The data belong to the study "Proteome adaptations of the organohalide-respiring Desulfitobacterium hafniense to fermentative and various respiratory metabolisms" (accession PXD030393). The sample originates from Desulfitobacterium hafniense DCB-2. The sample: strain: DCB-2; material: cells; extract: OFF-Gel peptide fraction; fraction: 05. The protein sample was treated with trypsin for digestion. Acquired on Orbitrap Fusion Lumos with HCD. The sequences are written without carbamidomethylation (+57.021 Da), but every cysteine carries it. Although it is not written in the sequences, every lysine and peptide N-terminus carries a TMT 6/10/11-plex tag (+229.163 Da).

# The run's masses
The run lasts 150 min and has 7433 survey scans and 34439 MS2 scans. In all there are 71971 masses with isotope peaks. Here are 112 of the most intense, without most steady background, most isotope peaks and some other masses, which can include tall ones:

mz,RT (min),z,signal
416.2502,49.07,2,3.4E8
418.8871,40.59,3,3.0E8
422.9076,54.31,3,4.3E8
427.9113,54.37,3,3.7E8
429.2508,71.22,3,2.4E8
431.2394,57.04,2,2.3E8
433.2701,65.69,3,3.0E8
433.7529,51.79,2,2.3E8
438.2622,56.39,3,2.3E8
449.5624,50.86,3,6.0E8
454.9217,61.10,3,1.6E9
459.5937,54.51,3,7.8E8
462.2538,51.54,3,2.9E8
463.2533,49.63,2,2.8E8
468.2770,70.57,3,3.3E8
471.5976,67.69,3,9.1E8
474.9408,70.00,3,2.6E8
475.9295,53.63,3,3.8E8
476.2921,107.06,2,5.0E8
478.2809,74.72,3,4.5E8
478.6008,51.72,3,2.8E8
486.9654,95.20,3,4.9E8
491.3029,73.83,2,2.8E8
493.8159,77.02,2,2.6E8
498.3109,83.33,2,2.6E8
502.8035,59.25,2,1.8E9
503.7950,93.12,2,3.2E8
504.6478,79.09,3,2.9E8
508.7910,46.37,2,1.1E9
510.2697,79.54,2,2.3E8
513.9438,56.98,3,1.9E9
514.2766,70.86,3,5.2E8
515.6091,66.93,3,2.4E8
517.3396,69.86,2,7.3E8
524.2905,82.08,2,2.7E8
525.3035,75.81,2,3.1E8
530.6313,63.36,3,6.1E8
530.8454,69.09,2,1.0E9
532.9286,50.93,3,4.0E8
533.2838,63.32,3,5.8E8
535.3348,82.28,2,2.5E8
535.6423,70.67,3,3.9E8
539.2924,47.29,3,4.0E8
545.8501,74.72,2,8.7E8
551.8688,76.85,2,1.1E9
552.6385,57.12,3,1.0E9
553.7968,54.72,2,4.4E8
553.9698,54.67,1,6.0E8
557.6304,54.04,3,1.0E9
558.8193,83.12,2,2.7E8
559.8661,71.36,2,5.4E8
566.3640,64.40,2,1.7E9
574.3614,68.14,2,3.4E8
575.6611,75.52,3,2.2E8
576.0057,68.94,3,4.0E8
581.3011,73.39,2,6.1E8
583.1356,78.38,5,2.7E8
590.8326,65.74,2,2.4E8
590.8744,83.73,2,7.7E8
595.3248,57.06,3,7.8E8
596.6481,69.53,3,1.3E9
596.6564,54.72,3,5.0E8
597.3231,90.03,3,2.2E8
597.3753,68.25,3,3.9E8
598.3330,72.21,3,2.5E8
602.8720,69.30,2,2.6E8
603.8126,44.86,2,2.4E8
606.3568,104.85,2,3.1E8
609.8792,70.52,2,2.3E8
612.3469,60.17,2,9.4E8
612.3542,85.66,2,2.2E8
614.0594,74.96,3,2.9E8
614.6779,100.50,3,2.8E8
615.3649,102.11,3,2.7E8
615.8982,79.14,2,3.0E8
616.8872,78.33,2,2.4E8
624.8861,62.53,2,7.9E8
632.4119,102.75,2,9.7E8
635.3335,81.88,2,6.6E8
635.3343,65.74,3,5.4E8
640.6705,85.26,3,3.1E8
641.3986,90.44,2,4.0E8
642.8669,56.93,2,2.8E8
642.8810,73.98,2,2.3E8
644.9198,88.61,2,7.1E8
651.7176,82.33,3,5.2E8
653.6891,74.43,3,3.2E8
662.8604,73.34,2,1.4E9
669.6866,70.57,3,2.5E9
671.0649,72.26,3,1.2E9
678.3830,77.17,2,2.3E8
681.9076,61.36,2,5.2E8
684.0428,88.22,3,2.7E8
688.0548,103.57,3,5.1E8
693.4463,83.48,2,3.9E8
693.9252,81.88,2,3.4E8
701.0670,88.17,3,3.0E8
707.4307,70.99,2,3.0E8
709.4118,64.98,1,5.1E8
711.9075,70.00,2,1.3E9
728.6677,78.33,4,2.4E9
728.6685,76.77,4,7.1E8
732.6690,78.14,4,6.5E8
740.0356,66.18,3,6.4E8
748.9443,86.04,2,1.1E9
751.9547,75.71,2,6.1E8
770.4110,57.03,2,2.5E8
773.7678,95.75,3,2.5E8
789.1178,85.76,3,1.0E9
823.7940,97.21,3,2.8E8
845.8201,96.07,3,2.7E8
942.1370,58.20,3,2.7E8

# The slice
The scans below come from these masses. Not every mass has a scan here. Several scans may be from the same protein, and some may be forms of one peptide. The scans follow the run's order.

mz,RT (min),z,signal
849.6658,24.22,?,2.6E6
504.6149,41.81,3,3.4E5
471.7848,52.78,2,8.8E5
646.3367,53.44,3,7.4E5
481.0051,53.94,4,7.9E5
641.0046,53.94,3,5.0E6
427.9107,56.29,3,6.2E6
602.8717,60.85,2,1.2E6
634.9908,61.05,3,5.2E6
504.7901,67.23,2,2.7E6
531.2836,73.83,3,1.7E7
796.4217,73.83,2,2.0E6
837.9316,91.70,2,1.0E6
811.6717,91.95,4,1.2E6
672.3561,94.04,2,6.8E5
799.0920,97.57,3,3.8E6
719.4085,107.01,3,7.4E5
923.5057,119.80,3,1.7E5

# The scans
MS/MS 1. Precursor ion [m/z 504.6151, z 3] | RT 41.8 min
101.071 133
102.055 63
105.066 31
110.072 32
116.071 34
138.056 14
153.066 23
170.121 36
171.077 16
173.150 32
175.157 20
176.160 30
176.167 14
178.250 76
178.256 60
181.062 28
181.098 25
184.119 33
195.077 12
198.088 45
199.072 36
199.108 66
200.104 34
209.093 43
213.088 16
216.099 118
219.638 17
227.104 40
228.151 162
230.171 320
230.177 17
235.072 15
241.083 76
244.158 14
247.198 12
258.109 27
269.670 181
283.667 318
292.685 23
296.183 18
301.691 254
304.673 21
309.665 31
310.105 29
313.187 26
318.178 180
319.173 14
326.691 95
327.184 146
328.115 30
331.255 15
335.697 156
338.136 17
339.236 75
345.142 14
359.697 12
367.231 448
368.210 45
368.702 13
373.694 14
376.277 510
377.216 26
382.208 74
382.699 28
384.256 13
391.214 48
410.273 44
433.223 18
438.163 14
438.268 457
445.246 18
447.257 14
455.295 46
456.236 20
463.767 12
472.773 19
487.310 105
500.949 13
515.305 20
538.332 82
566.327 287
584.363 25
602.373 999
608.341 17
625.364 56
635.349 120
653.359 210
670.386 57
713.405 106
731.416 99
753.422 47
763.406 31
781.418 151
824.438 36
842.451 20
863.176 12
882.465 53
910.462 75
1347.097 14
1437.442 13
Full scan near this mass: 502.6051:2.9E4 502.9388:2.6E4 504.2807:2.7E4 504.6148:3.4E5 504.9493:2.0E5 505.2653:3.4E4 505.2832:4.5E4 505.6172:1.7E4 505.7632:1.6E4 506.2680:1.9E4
Ranked matches:
1. HAQSQEPEK	confident
Source protein: Formamidopyrimidine-DNA glycosylase (mutM, B8FU83)
Fragment assignments:
101.071,imm. Q
102.055,imm. E
110.072,imm. H
184.119,b1²⁺
198.088,internal QS-H2O
199.108,internal EP-CO
200.104,internal AQ
209.093,internal EP-H2O
216.099,internal QS
219.638,b2²⁺
227.104,internal EP
230.171,cleaved tag
244.158,y2-H2O²⁺
258.109,internal QE
283.667,b3²⁺
292.685,y3-H2O²⁺
301.691,y3²⁺
318.178,b4-H2O²⁺
327.184,b4²⁺
339.236,a1
345.142,internal SQE
367.231,b1
376.277,y1
382.208,b5-H2O²⁺
382.699,b5-NH3²⁺
391.214,b5²⁺
410.273,a2
438.268,b2
487.310,y2-H2O
538.332,a3
566.327,b3
584.363,y3-H2O
602.373,y3
625.364,a4
635.349,b4-H2O
653.359,b4
713.405,y4-H2O
731.416,y4
753.422,a5
763.406,b5-H2O
781.418,b5
842.451,y5-NH3
882.465,a6
910.462,b6

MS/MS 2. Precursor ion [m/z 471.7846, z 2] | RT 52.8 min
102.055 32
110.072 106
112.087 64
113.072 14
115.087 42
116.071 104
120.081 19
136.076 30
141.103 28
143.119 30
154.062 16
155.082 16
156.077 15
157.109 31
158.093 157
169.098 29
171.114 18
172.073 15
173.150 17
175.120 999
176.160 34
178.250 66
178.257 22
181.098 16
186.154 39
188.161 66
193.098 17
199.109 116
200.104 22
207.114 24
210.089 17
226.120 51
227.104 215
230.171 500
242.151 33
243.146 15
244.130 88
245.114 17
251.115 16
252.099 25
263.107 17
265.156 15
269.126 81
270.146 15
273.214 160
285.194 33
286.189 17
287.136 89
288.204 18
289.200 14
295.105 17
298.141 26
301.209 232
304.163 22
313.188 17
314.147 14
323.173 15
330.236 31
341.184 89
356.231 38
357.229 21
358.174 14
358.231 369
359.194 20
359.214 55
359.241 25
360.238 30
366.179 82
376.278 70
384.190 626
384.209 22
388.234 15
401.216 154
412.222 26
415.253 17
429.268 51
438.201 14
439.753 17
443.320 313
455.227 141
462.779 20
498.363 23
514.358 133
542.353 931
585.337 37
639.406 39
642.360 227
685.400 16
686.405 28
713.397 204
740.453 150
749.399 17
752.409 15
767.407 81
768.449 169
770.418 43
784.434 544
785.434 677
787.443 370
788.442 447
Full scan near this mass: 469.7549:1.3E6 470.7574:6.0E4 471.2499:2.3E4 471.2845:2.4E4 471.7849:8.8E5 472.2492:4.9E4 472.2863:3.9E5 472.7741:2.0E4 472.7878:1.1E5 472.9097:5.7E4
Ranked matches: none found

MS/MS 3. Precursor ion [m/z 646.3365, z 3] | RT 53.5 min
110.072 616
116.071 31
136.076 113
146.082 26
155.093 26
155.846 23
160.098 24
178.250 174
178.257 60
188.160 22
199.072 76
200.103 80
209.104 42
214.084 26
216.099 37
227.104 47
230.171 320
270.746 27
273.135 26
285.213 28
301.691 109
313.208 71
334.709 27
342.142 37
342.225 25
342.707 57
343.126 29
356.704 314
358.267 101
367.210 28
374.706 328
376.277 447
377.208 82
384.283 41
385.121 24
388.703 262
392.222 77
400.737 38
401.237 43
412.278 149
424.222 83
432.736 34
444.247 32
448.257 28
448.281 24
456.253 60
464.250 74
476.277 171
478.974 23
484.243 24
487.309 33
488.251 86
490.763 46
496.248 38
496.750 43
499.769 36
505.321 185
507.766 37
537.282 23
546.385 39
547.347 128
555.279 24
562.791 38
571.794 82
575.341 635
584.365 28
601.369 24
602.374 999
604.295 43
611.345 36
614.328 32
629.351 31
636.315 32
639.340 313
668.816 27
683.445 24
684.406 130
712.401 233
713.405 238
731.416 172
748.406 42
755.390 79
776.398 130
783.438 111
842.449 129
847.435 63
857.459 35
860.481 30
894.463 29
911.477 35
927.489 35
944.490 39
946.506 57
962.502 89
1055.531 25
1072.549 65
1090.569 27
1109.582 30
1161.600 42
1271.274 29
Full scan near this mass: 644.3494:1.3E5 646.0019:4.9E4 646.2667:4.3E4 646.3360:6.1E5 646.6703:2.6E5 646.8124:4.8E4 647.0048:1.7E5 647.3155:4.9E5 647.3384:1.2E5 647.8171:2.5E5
Ranked matches: unknown

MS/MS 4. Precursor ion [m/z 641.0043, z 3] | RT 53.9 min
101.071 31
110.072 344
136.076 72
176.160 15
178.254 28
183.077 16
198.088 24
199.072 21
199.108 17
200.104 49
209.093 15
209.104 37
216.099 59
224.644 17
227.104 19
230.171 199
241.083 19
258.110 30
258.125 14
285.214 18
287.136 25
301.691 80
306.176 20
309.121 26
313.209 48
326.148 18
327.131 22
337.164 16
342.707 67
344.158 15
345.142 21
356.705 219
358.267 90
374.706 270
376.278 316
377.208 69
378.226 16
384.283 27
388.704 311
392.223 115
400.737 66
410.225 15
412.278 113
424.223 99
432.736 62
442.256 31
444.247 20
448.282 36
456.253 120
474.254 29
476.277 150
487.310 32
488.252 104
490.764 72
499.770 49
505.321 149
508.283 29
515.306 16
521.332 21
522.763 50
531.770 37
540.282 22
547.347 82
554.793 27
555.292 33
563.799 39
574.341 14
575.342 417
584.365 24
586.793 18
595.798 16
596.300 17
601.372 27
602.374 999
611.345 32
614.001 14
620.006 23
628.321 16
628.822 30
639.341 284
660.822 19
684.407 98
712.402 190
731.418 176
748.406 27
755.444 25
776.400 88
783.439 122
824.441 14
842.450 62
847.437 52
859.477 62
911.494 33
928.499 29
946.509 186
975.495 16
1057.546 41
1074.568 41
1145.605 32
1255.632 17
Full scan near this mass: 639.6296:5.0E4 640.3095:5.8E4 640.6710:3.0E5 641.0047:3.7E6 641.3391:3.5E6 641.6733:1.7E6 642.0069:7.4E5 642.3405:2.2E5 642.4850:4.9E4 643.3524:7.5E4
Relative to scan 1, this peptide measures about 409.17 Da heavier. Shared peaks include scan 1's y1, y3, y3²⁺ and y4. Moved by the same mass, divided by the ion's charge: scan 1's b1 to 776.400 (b4 here), b1²⁺ to 388.704 (b4²⁺ here), b2 to 847.437 (b5 here), b2²⁺ to 424.223 (b5²⁺ here), b3 to 975.495 (b6 here).
Ranked matches:
1. M(ox)VYHAQSQEPEK	confident
Source protein: Formamidopyrimidine-DNA glycosylase (mutM, B8FU83)
Fragment assignments:
101.071,imm. Q
110.072,imm. H
136.076,imm. Y
198.088,internal QS-H2O
199.108,internal EP-CO
200.104,internal AQ
209.093,internal EP-H2O
209.104,internal HA
216.099,internal QS
227.104,internal EP
230.171,cleaved tag
258.110,internal QE
287.136,internal AQS
301.691,y3²⁺
326.148,internal QSQ-H2O
327.131,internal SQE-H2O
337.164,internal HAQ
344.158,internal QSQ
345.142,internal SQE
358.267,y1-H2O
376.278,y1
377.208,b1
388.704,b4²⁺
412.278,b2-CH4SO
424.223,b5²⁺
448.282,a2
476.277,b2
487.310,y2-H2O
488.252,b6²⁺
505.321,y2
522.763,b7-H2O²⁺
531.770,b7²⁺
575.342,b3-CH4SO
584.365,y3-H2O
586.793,b8-H2O²⁺
595.798,b8²⁺
596.300,b8²⁺ 13C
602.374,y3
611.345,a3
639.341,b3
712.402,b4-CH4SO
731.418,y4
748.406,a4
776.400,b4
783.439,b5-CH4SO
842.450,y5-NH3
847.437,b5
859.477,y5
911.494,b6-CH4SO
928.499,y6-H2O
946.509,y6
975.495,b6
1057.546,y7-NH3
1074.568,y7
1145.605,y8
1255.632,b9-CH4SO

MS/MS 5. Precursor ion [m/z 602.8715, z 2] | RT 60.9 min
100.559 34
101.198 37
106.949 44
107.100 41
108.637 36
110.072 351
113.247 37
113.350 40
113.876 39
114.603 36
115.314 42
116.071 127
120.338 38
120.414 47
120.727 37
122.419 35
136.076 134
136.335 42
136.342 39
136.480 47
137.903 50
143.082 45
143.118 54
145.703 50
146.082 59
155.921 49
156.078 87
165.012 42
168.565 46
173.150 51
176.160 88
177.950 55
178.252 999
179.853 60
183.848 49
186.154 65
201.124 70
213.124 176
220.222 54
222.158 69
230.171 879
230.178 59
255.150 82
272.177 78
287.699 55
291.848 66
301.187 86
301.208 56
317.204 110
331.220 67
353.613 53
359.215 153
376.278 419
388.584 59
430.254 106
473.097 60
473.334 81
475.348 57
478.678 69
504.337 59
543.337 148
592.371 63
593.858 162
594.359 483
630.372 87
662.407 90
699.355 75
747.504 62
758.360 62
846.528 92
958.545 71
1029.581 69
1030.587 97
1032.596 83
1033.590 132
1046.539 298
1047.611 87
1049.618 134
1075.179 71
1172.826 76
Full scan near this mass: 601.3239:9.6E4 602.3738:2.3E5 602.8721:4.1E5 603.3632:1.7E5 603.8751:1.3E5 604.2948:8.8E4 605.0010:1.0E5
Ranked matches:
1. EALSAQK	confident
Source protein: Aminomethyltransferase (gcvT, B8FT33)
Fragment assignments:
230.171,cleaved tag
331.220,a1
359.215,b1
376.278,y1
430.254,b2
504.337,y2
543.337,b3
594.359,parent-NH3²⁺
630.372,b4
662.407,y4
846.528,y6

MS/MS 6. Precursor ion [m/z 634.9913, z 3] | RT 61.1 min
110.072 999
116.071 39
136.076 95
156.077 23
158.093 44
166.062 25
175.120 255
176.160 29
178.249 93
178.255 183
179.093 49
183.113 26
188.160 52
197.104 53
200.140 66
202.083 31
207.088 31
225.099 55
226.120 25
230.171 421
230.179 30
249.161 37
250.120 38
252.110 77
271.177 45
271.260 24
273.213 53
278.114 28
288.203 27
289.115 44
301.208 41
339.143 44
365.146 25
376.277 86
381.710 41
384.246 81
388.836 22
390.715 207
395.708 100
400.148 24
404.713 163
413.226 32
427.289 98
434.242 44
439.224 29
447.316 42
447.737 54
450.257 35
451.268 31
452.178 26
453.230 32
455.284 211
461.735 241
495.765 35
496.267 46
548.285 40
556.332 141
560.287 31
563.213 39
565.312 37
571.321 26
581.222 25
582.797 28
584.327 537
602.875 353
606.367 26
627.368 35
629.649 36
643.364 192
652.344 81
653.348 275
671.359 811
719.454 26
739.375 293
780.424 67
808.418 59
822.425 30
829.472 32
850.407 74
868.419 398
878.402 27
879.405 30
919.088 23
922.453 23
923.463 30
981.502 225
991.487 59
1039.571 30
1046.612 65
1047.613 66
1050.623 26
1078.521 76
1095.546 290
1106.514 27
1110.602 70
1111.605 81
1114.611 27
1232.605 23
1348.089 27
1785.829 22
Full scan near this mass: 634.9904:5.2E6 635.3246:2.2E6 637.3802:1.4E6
Ranked matches:
1. PGAESHNIESSNYIR	confident
Source protein: Peptidase U32 (Dhaf_3558, B8FQB5)
Fragment assignments:
110.072,imm. H
136.076,imm. Y
158.093,y1-NH3
175.120,y1
197.104,internal SH-CO
202.083,internal SN
207.088,internal SH-H2O
225.099,internal SH
230.171,cleaved tag
250.120,internal NY-CO
252.110,internal HN
271.177,y2-NH3
278.114,internal NY
288.203,y2
289.115,internal SSN
339.143,internal SHN
365.146,internal SNY
384.246,b2
395.708,b6-H2O²⁺
404.713,b6²⁺
427.289,a3
434.242,y3-NH3
451.268,y3
452.178,internal SSNY
455.284,b3
461.735,b7²⁺
556.332,a4
565.312,y4
582.797,b9²⁺
584.327,b4
643.364,a5
652.344,y5
653.348,b5-H2O
671.359,b5
739.375,y6
780.424,a6
808.418,b6
850.407,y7-H2O
868.419,y7
922.453,b7
981.502,y8
1078.521,y9-NH3
1095.546,y9
1232.605,y10

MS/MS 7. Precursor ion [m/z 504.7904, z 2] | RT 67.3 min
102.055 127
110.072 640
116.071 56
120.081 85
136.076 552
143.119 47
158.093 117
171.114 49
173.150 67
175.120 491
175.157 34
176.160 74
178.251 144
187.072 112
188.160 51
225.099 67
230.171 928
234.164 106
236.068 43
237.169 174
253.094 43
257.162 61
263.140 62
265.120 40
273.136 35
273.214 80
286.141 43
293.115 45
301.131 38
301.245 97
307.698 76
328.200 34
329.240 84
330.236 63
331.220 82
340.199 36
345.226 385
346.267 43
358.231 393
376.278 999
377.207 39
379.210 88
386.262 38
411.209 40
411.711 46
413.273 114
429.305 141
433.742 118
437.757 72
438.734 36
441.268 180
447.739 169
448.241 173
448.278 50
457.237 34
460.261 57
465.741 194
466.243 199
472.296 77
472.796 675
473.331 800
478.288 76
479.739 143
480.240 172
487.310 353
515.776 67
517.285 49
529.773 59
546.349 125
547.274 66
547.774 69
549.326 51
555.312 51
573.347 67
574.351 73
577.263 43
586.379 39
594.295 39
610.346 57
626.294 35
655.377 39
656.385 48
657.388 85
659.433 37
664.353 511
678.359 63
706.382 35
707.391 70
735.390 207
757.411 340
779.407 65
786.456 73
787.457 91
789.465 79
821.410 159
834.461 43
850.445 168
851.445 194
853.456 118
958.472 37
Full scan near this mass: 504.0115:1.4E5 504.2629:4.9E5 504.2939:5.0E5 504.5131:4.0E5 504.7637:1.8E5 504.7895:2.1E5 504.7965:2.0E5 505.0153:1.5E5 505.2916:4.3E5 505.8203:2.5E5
Ranked matches:
1. TFADAVR	confident
Source protein: Formamidopyrimidine-DNA glycosylase (mutM, B8FU83)
Fragment assignments:
120.081,imm. F
158.093,y1-NH3
175.120,y1
230.171,cleaved tag
257.162,y2-NH3
328.200,y3-NH3
331.220,b1
345.226,y3
478.288,b2
549.326,b3
664.353,b4
678.359,y6
707.391,a5
735.390,b5
834.461,b6

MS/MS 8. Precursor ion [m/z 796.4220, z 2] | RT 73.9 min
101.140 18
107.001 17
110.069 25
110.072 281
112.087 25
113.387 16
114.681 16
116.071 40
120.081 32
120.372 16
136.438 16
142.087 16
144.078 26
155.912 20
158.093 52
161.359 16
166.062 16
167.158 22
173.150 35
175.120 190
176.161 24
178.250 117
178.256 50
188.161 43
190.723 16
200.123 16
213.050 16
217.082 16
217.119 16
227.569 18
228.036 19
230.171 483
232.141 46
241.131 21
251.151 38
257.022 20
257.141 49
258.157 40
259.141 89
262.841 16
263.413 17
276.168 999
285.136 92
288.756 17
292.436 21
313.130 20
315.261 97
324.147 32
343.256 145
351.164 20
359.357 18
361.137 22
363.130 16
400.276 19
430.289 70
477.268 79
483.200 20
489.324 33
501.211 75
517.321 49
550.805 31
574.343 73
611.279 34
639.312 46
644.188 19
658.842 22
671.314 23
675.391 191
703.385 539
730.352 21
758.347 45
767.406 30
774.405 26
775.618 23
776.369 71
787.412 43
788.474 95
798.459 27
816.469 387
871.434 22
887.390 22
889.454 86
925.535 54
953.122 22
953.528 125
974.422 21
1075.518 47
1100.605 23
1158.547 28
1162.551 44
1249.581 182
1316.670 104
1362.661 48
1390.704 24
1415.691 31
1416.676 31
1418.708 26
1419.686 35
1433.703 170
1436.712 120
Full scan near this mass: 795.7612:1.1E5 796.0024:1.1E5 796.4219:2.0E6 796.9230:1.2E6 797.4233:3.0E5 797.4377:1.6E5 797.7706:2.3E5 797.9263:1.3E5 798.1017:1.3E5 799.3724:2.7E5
Ranked matches:
1. LSSGEIHFTDTR	confident
Source protein: Formamidopyrimidine-DNA glycosylase (mutM, B8FU83)
Fragment assignments:
110.072,imm. H
112.087,imm. R-NH3
120.081,imm. F
158.093,y1-NH3
175.120,y1
217.082,internal TD
230.171,cleaved tag
251.151,internal IH
257.141,internal HF-CO
258.157,y2-H2O
259.141,y2-NH3
276.168,y2
285.136,internal HF
315.261,a1
343.256,b1
361.137,internal SSGE
430.289,b2
477.268,b7²⁺
489.324,a3
501.211,internal HFTD
517.321,b3
550.805,b8²⁺
574.343,b4
639.312,y5
658.842,b10²⁺
675.391,a5
703.385,b5
776.369,y6
787.412,parent-H2O²⁺
788.474,a6
798.459,b6-H2O
816.469,b6
889.454,y7
925.535,a7
953.528,b7
1075.518,y9
1100.605,b8
1162.551,y10
1249.581,y11
1316.670,b10

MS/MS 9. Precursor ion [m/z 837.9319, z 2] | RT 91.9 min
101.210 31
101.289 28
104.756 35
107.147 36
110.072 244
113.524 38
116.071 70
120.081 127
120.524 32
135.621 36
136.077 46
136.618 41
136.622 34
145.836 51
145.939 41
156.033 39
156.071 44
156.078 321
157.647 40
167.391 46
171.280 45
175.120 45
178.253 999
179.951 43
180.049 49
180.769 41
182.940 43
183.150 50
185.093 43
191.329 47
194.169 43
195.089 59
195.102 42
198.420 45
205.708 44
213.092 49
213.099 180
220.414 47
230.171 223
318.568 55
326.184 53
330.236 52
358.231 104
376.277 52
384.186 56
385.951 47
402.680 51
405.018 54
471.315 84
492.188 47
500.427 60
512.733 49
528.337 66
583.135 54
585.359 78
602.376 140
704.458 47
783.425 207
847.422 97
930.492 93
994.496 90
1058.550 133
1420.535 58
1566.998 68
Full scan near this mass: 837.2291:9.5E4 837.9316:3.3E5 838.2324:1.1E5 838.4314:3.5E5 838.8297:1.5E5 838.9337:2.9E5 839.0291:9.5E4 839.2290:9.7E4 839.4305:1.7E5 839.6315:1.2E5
Ranked matches:
1. QIGGM(ox)DFQINLGH	confident
Source protein: ATP phosphoribosyltransferase regulatory subunit (hisZ, B8FP16)
Fragment assignments:
110.072,imm. H
120.081,imm. F
156.078,y1
195.089,y2-H2O
213.099,y2
230.171,cleaved tag
326.184,y3
330.236,a1
358.231,b1
471.315,b2
528.337,b3
585.359,b4
783.425,b6-CH4SO
847.422,b6
930.492,b7-CH4SO
994.496,b7
1058.550,b8-CH4SO

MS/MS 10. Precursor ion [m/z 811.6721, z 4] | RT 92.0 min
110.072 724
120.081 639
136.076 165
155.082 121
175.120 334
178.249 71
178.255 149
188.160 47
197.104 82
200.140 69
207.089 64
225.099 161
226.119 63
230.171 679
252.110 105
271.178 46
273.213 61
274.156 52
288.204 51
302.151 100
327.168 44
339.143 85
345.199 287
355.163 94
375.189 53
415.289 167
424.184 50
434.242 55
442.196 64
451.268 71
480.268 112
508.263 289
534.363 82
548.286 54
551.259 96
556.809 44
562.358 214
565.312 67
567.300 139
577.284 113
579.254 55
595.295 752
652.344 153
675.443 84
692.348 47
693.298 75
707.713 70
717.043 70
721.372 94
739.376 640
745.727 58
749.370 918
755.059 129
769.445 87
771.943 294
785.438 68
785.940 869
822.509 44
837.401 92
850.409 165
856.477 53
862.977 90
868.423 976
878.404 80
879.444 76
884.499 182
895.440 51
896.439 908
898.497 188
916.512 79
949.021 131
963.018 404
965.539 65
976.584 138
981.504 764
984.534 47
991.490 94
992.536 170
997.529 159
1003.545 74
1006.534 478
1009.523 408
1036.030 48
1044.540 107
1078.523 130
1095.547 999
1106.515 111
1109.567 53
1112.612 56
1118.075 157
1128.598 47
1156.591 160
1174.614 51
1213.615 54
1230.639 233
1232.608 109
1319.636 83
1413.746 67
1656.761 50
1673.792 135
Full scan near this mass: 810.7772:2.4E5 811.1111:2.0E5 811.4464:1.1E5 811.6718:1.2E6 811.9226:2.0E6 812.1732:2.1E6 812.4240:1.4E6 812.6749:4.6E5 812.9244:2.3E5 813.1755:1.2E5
Compared with scan 6, the neutral mass is about 1340.71 Da heavier. Shared peaks include scan 6's y3, y4, y5, y6, y7, y8, y9 and y10.
Ranked matches:
1. DYSPGFLFGKPGAESHNIESSNYIR	confident
Source protein: Peptidase U32 (Dhaf_3558, B8FQB5)
Fragment assignments:
110.072,imm. H
120.081,imm. F
136.076,imm. Y
155.082,internal PG
175.120,y1
197.104,internal SH-CO
207.089,internal SH-H2O
225.099,internal SH
226.119,internal PGA
230.171,cleaved tag
252.110,internal HN
271.178,y2-NH3
288.204,y2
302.151,internal PGF
339.143,internal SHN
345.199,b1
355.163,internal PGAE
415.289,internal GK
434.242,y3-NH3
442.196,internal PGAES
451.268,y3
480.268,a2
508.263,b2
562.358,internal FGK
565.312,y4
567.300,a3
577.284,b3-H2O
579.254,internal PGAESH
595.295,b3
652.344,y5
675.443,internal LFGK
692.348,b4
717.043,b16³⁺
721.372,y6-H2O
739.376,y6
745.727,y18³⁺
749.370,b5
755.059,b17³⁺
785.940,b10²⁺
837.401,y15²⁺
850.409,y7-H2O
862.977,b12²⁺
868.423,y7
896.439,b6
898.497,b13²⁺
963.018,b14²⁺
981.504,y8
997.529,b15-H2O²⁺
1006.534,b15²⁺
1009.523,b7
1036.030,y17-NH3²⁺
1044.540,y17²⁺
1078.523,y9-NH3
1095.547,y9
1109.567,y18-NH3²⁺
1118.075,y18²⁺
1128.598,a8
1156.591,b8
1174.614,y19²⁺
1213.615,b9
1232.608,y10
1319.636,y11
1656.761,y15-NH3
1673.792,y15

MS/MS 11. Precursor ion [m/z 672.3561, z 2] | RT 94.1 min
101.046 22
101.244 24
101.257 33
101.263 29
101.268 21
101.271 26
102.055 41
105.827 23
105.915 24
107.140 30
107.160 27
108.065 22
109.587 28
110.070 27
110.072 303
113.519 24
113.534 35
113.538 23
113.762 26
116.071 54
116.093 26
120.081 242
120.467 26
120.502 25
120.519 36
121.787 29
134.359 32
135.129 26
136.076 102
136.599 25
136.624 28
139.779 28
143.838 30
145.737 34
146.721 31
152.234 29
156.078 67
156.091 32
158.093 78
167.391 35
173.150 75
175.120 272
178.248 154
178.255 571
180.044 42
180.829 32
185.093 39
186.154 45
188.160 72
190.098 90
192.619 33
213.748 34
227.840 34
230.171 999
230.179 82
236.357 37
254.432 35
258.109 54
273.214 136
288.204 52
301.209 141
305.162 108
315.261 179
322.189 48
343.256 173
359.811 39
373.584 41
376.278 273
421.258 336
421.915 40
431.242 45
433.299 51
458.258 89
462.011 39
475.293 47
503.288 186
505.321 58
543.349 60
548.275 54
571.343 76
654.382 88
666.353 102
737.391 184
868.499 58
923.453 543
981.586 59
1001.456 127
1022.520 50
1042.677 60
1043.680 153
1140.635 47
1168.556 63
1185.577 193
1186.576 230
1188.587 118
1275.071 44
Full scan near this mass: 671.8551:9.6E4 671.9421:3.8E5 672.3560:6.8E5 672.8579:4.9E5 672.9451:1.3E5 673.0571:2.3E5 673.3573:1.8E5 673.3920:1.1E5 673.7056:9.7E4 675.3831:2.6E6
Ranked matches:
1. LCYAADVFR	confident
Source protein: ATP phosphoribosyltransferase regulatory subunit (hisZ, B8FP16)
Fragment assignments:
120.081,imm. F
136.076,imm. Y
158.093,y1-NH3
175.120,y1
230.171,cleaved tag
258.109,internal AAD
305.162,y2-NH3
315.261,a1
322.189,y2
343.256,b1
421.258,y3
475.293,a2
503.288,b2
666.353,b3
737.391,b4
923.453,b6
1001.456,y8
1022.520,b7

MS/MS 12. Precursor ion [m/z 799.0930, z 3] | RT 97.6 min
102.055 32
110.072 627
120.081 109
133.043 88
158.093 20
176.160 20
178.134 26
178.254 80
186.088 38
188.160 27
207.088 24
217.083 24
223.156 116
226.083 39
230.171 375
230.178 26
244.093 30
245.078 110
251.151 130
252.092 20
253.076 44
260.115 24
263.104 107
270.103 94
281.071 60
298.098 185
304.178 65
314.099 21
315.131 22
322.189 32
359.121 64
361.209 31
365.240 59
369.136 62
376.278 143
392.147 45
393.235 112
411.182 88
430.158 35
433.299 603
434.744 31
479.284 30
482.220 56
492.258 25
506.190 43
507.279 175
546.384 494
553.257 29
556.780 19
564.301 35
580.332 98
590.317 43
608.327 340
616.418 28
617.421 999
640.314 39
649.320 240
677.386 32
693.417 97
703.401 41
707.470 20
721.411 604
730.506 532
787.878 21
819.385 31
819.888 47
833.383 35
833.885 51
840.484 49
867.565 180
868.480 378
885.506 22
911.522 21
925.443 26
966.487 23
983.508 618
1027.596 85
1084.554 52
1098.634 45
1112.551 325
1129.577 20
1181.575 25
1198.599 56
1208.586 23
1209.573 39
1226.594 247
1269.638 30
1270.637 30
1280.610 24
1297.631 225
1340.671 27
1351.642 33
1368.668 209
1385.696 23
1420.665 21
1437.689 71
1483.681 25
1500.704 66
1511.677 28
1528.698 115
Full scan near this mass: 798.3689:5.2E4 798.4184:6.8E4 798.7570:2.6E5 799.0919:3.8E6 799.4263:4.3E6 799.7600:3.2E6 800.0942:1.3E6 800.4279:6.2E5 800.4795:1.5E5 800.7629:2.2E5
Ranked matches:
1. YNTLFDENAACHLALGK	confident
Source protein: Peptidase M29 aminopeptidase II (Dhaf_2902, B8FYK2)
Fragment assignments:
102.055,imm. E
110.072,imm. H
120.081,imm. F
133.043,imm. C(cam)
158.093,internal NA-CO
186.088,internal NA
217.083,internal DE-CO
223.156,internal HL-CO
226.083,internal EN-H2O
230.171,cleaved tag
244.093,internal EN
245.078,internal DE
251.151,internal HL
263.104,internal FD
270.103,internal CH-CO
298.098,internal CH
315.131,internal ENA
322.189,internal HLA
359.121,internal DEN
365.240,a1
369.136,internal ACH
376.278,y1
392.147,internal FDE
393.235,b1
411.182,internal CHL
430.158,internal DENA
433.299,y2
479.284,a2
482.220,internal ACHL
506.190,internal FDEN
507.279,b2
546.384,y3
580.332,a3
590.317,b3-H2O
608.327,b3
617.421,y4
693.417,a4
703.401,b4-H2O
721.411,b4
730.506,y5
833.383,b12²⁺
833.885,b12²⁺ 13C
840.484,a5
867.565,y6
868.480,b5
925.443,b14²⁺
966.487,b6-NH3
983.508,b6
1027.596,y7
1084.554,a7
1098.634,y8
1112.551,b7
1198.599,a8
1208.586,b8-H2O
1209.573,b8-NH3
1226.594,b8
1269.638,a9
1270.637,a9 13C
1280.610,b9-NH3
1297.631,b9
1340.671,a10
1351.642,b10-NH3
1368.668,b10
1500.704,a11
1511.677,b11-NH3
1528.698,b11

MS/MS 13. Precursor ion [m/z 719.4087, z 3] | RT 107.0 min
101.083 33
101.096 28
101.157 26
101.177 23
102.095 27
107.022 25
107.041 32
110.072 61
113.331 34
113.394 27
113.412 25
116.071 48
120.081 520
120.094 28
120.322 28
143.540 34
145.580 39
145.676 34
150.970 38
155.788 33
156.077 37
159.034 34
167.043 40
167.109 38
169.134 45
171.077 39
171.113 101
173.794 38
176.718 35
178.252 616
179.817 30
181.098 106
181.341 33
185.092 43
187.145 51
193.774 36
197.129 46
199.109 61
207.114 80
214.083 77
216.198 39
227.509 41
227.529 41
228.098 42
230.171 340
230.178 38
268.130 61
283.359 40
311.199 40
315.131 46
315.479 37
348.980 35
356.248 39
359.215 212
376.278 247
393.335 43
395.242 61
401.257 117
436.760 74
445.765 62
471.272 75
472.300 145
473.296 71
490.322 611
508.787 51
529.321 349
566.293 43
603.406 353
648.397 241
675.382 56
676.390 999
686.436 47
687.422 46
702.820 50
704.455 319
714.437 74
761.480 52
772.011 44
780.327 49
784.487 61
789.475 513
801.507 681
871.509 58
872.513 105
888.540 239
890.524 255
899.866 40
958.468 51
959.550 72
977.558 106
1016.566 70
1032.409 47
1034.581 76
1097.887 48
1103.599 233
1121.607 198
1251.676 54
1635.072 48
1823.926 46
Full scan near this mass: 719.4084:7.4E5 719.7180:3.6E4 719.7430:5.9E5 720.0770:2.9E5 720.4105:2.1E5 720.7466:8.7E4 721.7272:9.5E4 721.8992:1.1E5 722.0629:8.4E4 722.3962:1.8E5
Ranked matches:
1. EIGFITSGSFSPTLNK	confident
Source protein: Aminomethyltransferase (gcvT, B8FT33)
Fragment assignments:
120.081,imm. F
171.113,internal IG
181.098,internal PT-H2O
185.092,internal SP
199.109,internal PT
230.171,cleaved tag
359.215,b1
376.278,y1
401.257,y5²⁺
472.300,b2
473.296,y2-NH3
490.322,y2
529.321,b3
603.406,y3
648.397,a4
676.390,b4
687.422,y4-NH3
704.455,y4
761.480,a5
784.487,y5-NH3
789.475,b5
801.507,y5
871.509,y6-NH3
872.513,b6-H2O
888.540,y6
890.524,b6
959.550,b7-H2O
977.558,b7
1016.566,b8-H2O
1034.581,b8
1103.599,b9-H2O
1121.607,b9

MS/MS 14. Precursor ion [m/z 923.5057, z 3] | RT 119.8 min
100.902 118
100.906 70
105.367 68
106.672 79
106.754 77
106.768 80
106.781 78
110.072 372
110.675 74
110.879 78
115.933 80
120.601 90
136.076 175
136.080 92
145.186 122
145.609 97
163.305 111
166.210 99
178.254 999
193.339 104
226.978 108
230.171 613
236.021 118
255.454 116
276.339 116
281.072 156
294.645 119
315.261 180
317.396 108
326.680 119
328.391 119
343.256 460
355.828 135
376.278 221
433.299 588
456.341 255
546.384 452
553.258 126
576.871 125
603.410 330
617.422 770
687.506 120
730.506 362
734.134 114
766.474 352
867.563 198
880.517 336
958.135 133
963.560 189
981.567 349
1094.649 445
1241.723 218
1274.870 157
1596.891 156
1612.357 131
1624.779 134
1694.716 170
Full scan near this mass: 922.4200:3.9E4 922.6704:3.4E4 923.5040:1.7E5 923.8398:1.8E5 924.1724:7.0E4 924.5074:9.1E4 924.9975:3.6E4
Relative to scan 12, this peptide measures about 373.24 Da heavier. The peaks in common include scan 12's y1, y2, y3, y4, y5 and y6. Shifted by that mass: scan 12's b1 to 766.474 (b4 here), b2 to 880.517 (b5 here), b3 to 981.567 (b6 here), b4 to 1094.649 (b7 here), b5 to 1241.723 (b8 here).
Ranked matches:
1. ILFYNTLFDENAACHLALGK	confident
Source protein: Peptidase M29 aminopeptidase II (Dhaf_2902, B8FYK2)
Fragment assignments:
110.072,imm. H
136.076,imm. Y
230.171,cleaved tag
315.261,a1
343.256,b1
376.278,y1
433.299,y2
456.341,b2
546.384,y3
603.410,b3
617.422,y4
730.506,y5
766.474,b4
867.563,y6
880.517,b5
963.560,b6-H2O
981.567,b6
1094.649,b7
1241.723,b8

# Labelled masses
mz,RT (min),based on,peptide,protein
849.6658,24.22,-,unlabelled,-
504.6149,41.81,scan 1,HAQSQEPEK,mutM
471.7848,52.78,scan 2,unlabelled,-
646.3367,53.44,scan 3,unlabelled,-
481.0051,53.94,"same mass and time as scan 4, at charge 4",M(ox)VYHAQSQEPEK,mutM
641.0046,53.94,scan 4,M(ox)VYHAQSQEPEK,mutM
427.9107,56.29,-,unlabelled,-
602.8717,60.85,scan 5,EALSAQK,gcvT
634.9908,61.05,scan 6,PGAESHNIESSNYIR,Peptidase U32 (B8FQB5)
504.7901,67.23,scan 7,TFADAVR,mutM
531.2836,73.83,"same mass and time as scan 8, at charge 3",LSSGEIHFTDTR,mutM
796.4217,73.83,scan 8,LSSGEIHFTDTR,mutM
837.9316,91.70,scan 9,QIGGM(ox)DFQINLGH,hisZ
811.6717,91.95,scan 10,DYSPGFLFGKPGAESHNIESSNYIR,Peptidase U32 (B8FQB5)
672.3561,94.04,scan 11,LCYAADVFR,hisZ
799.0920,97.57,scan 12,YNTLFDENAACHLALGK,Peptidase M29 aminopeptidase II (B8FYK2)
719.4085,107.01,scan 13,EIGFITSGSFSPTLNK,gcvT
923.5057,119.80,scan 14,ILFYNTLFDENAACHLALGK,Peptidase M29 aminopeptidase II (B8FYK2)

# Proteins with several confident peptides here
- Scans 1, 4, 7 and 8: 4 peptides of Formamidopyrimidine-DNA glycosylase (mutM, B8FU83). These scans cover residues 41-47, 81-92 and 100-111 of its 273 residues.
- Scans 5 and 13: 2 peptides of Aminomethyltransferase (gcvT, B8FT33). These scans cover residues 272-278 and 309-324 of its 365 residues.
- Scans 6 and 10: 2 peptides of Peptidase U32 (Dhaf_3558, B8FQB5). These scans cover residues 304-328 of its 430 residues.
- Scans 9 and 11: 2 peptides of ATP phosphoribosyltransferase regulatory subunit (hisZ, B8FP16). These scans cover residues 103-111 and 149-161 of its 383 residues.
- Scans 12 and 14: 2 peptides of Peptidase M29 aminopeptidase II (Dhaf_2902, B8FYK2). These scans cover residues 330-349 of its 409 residues.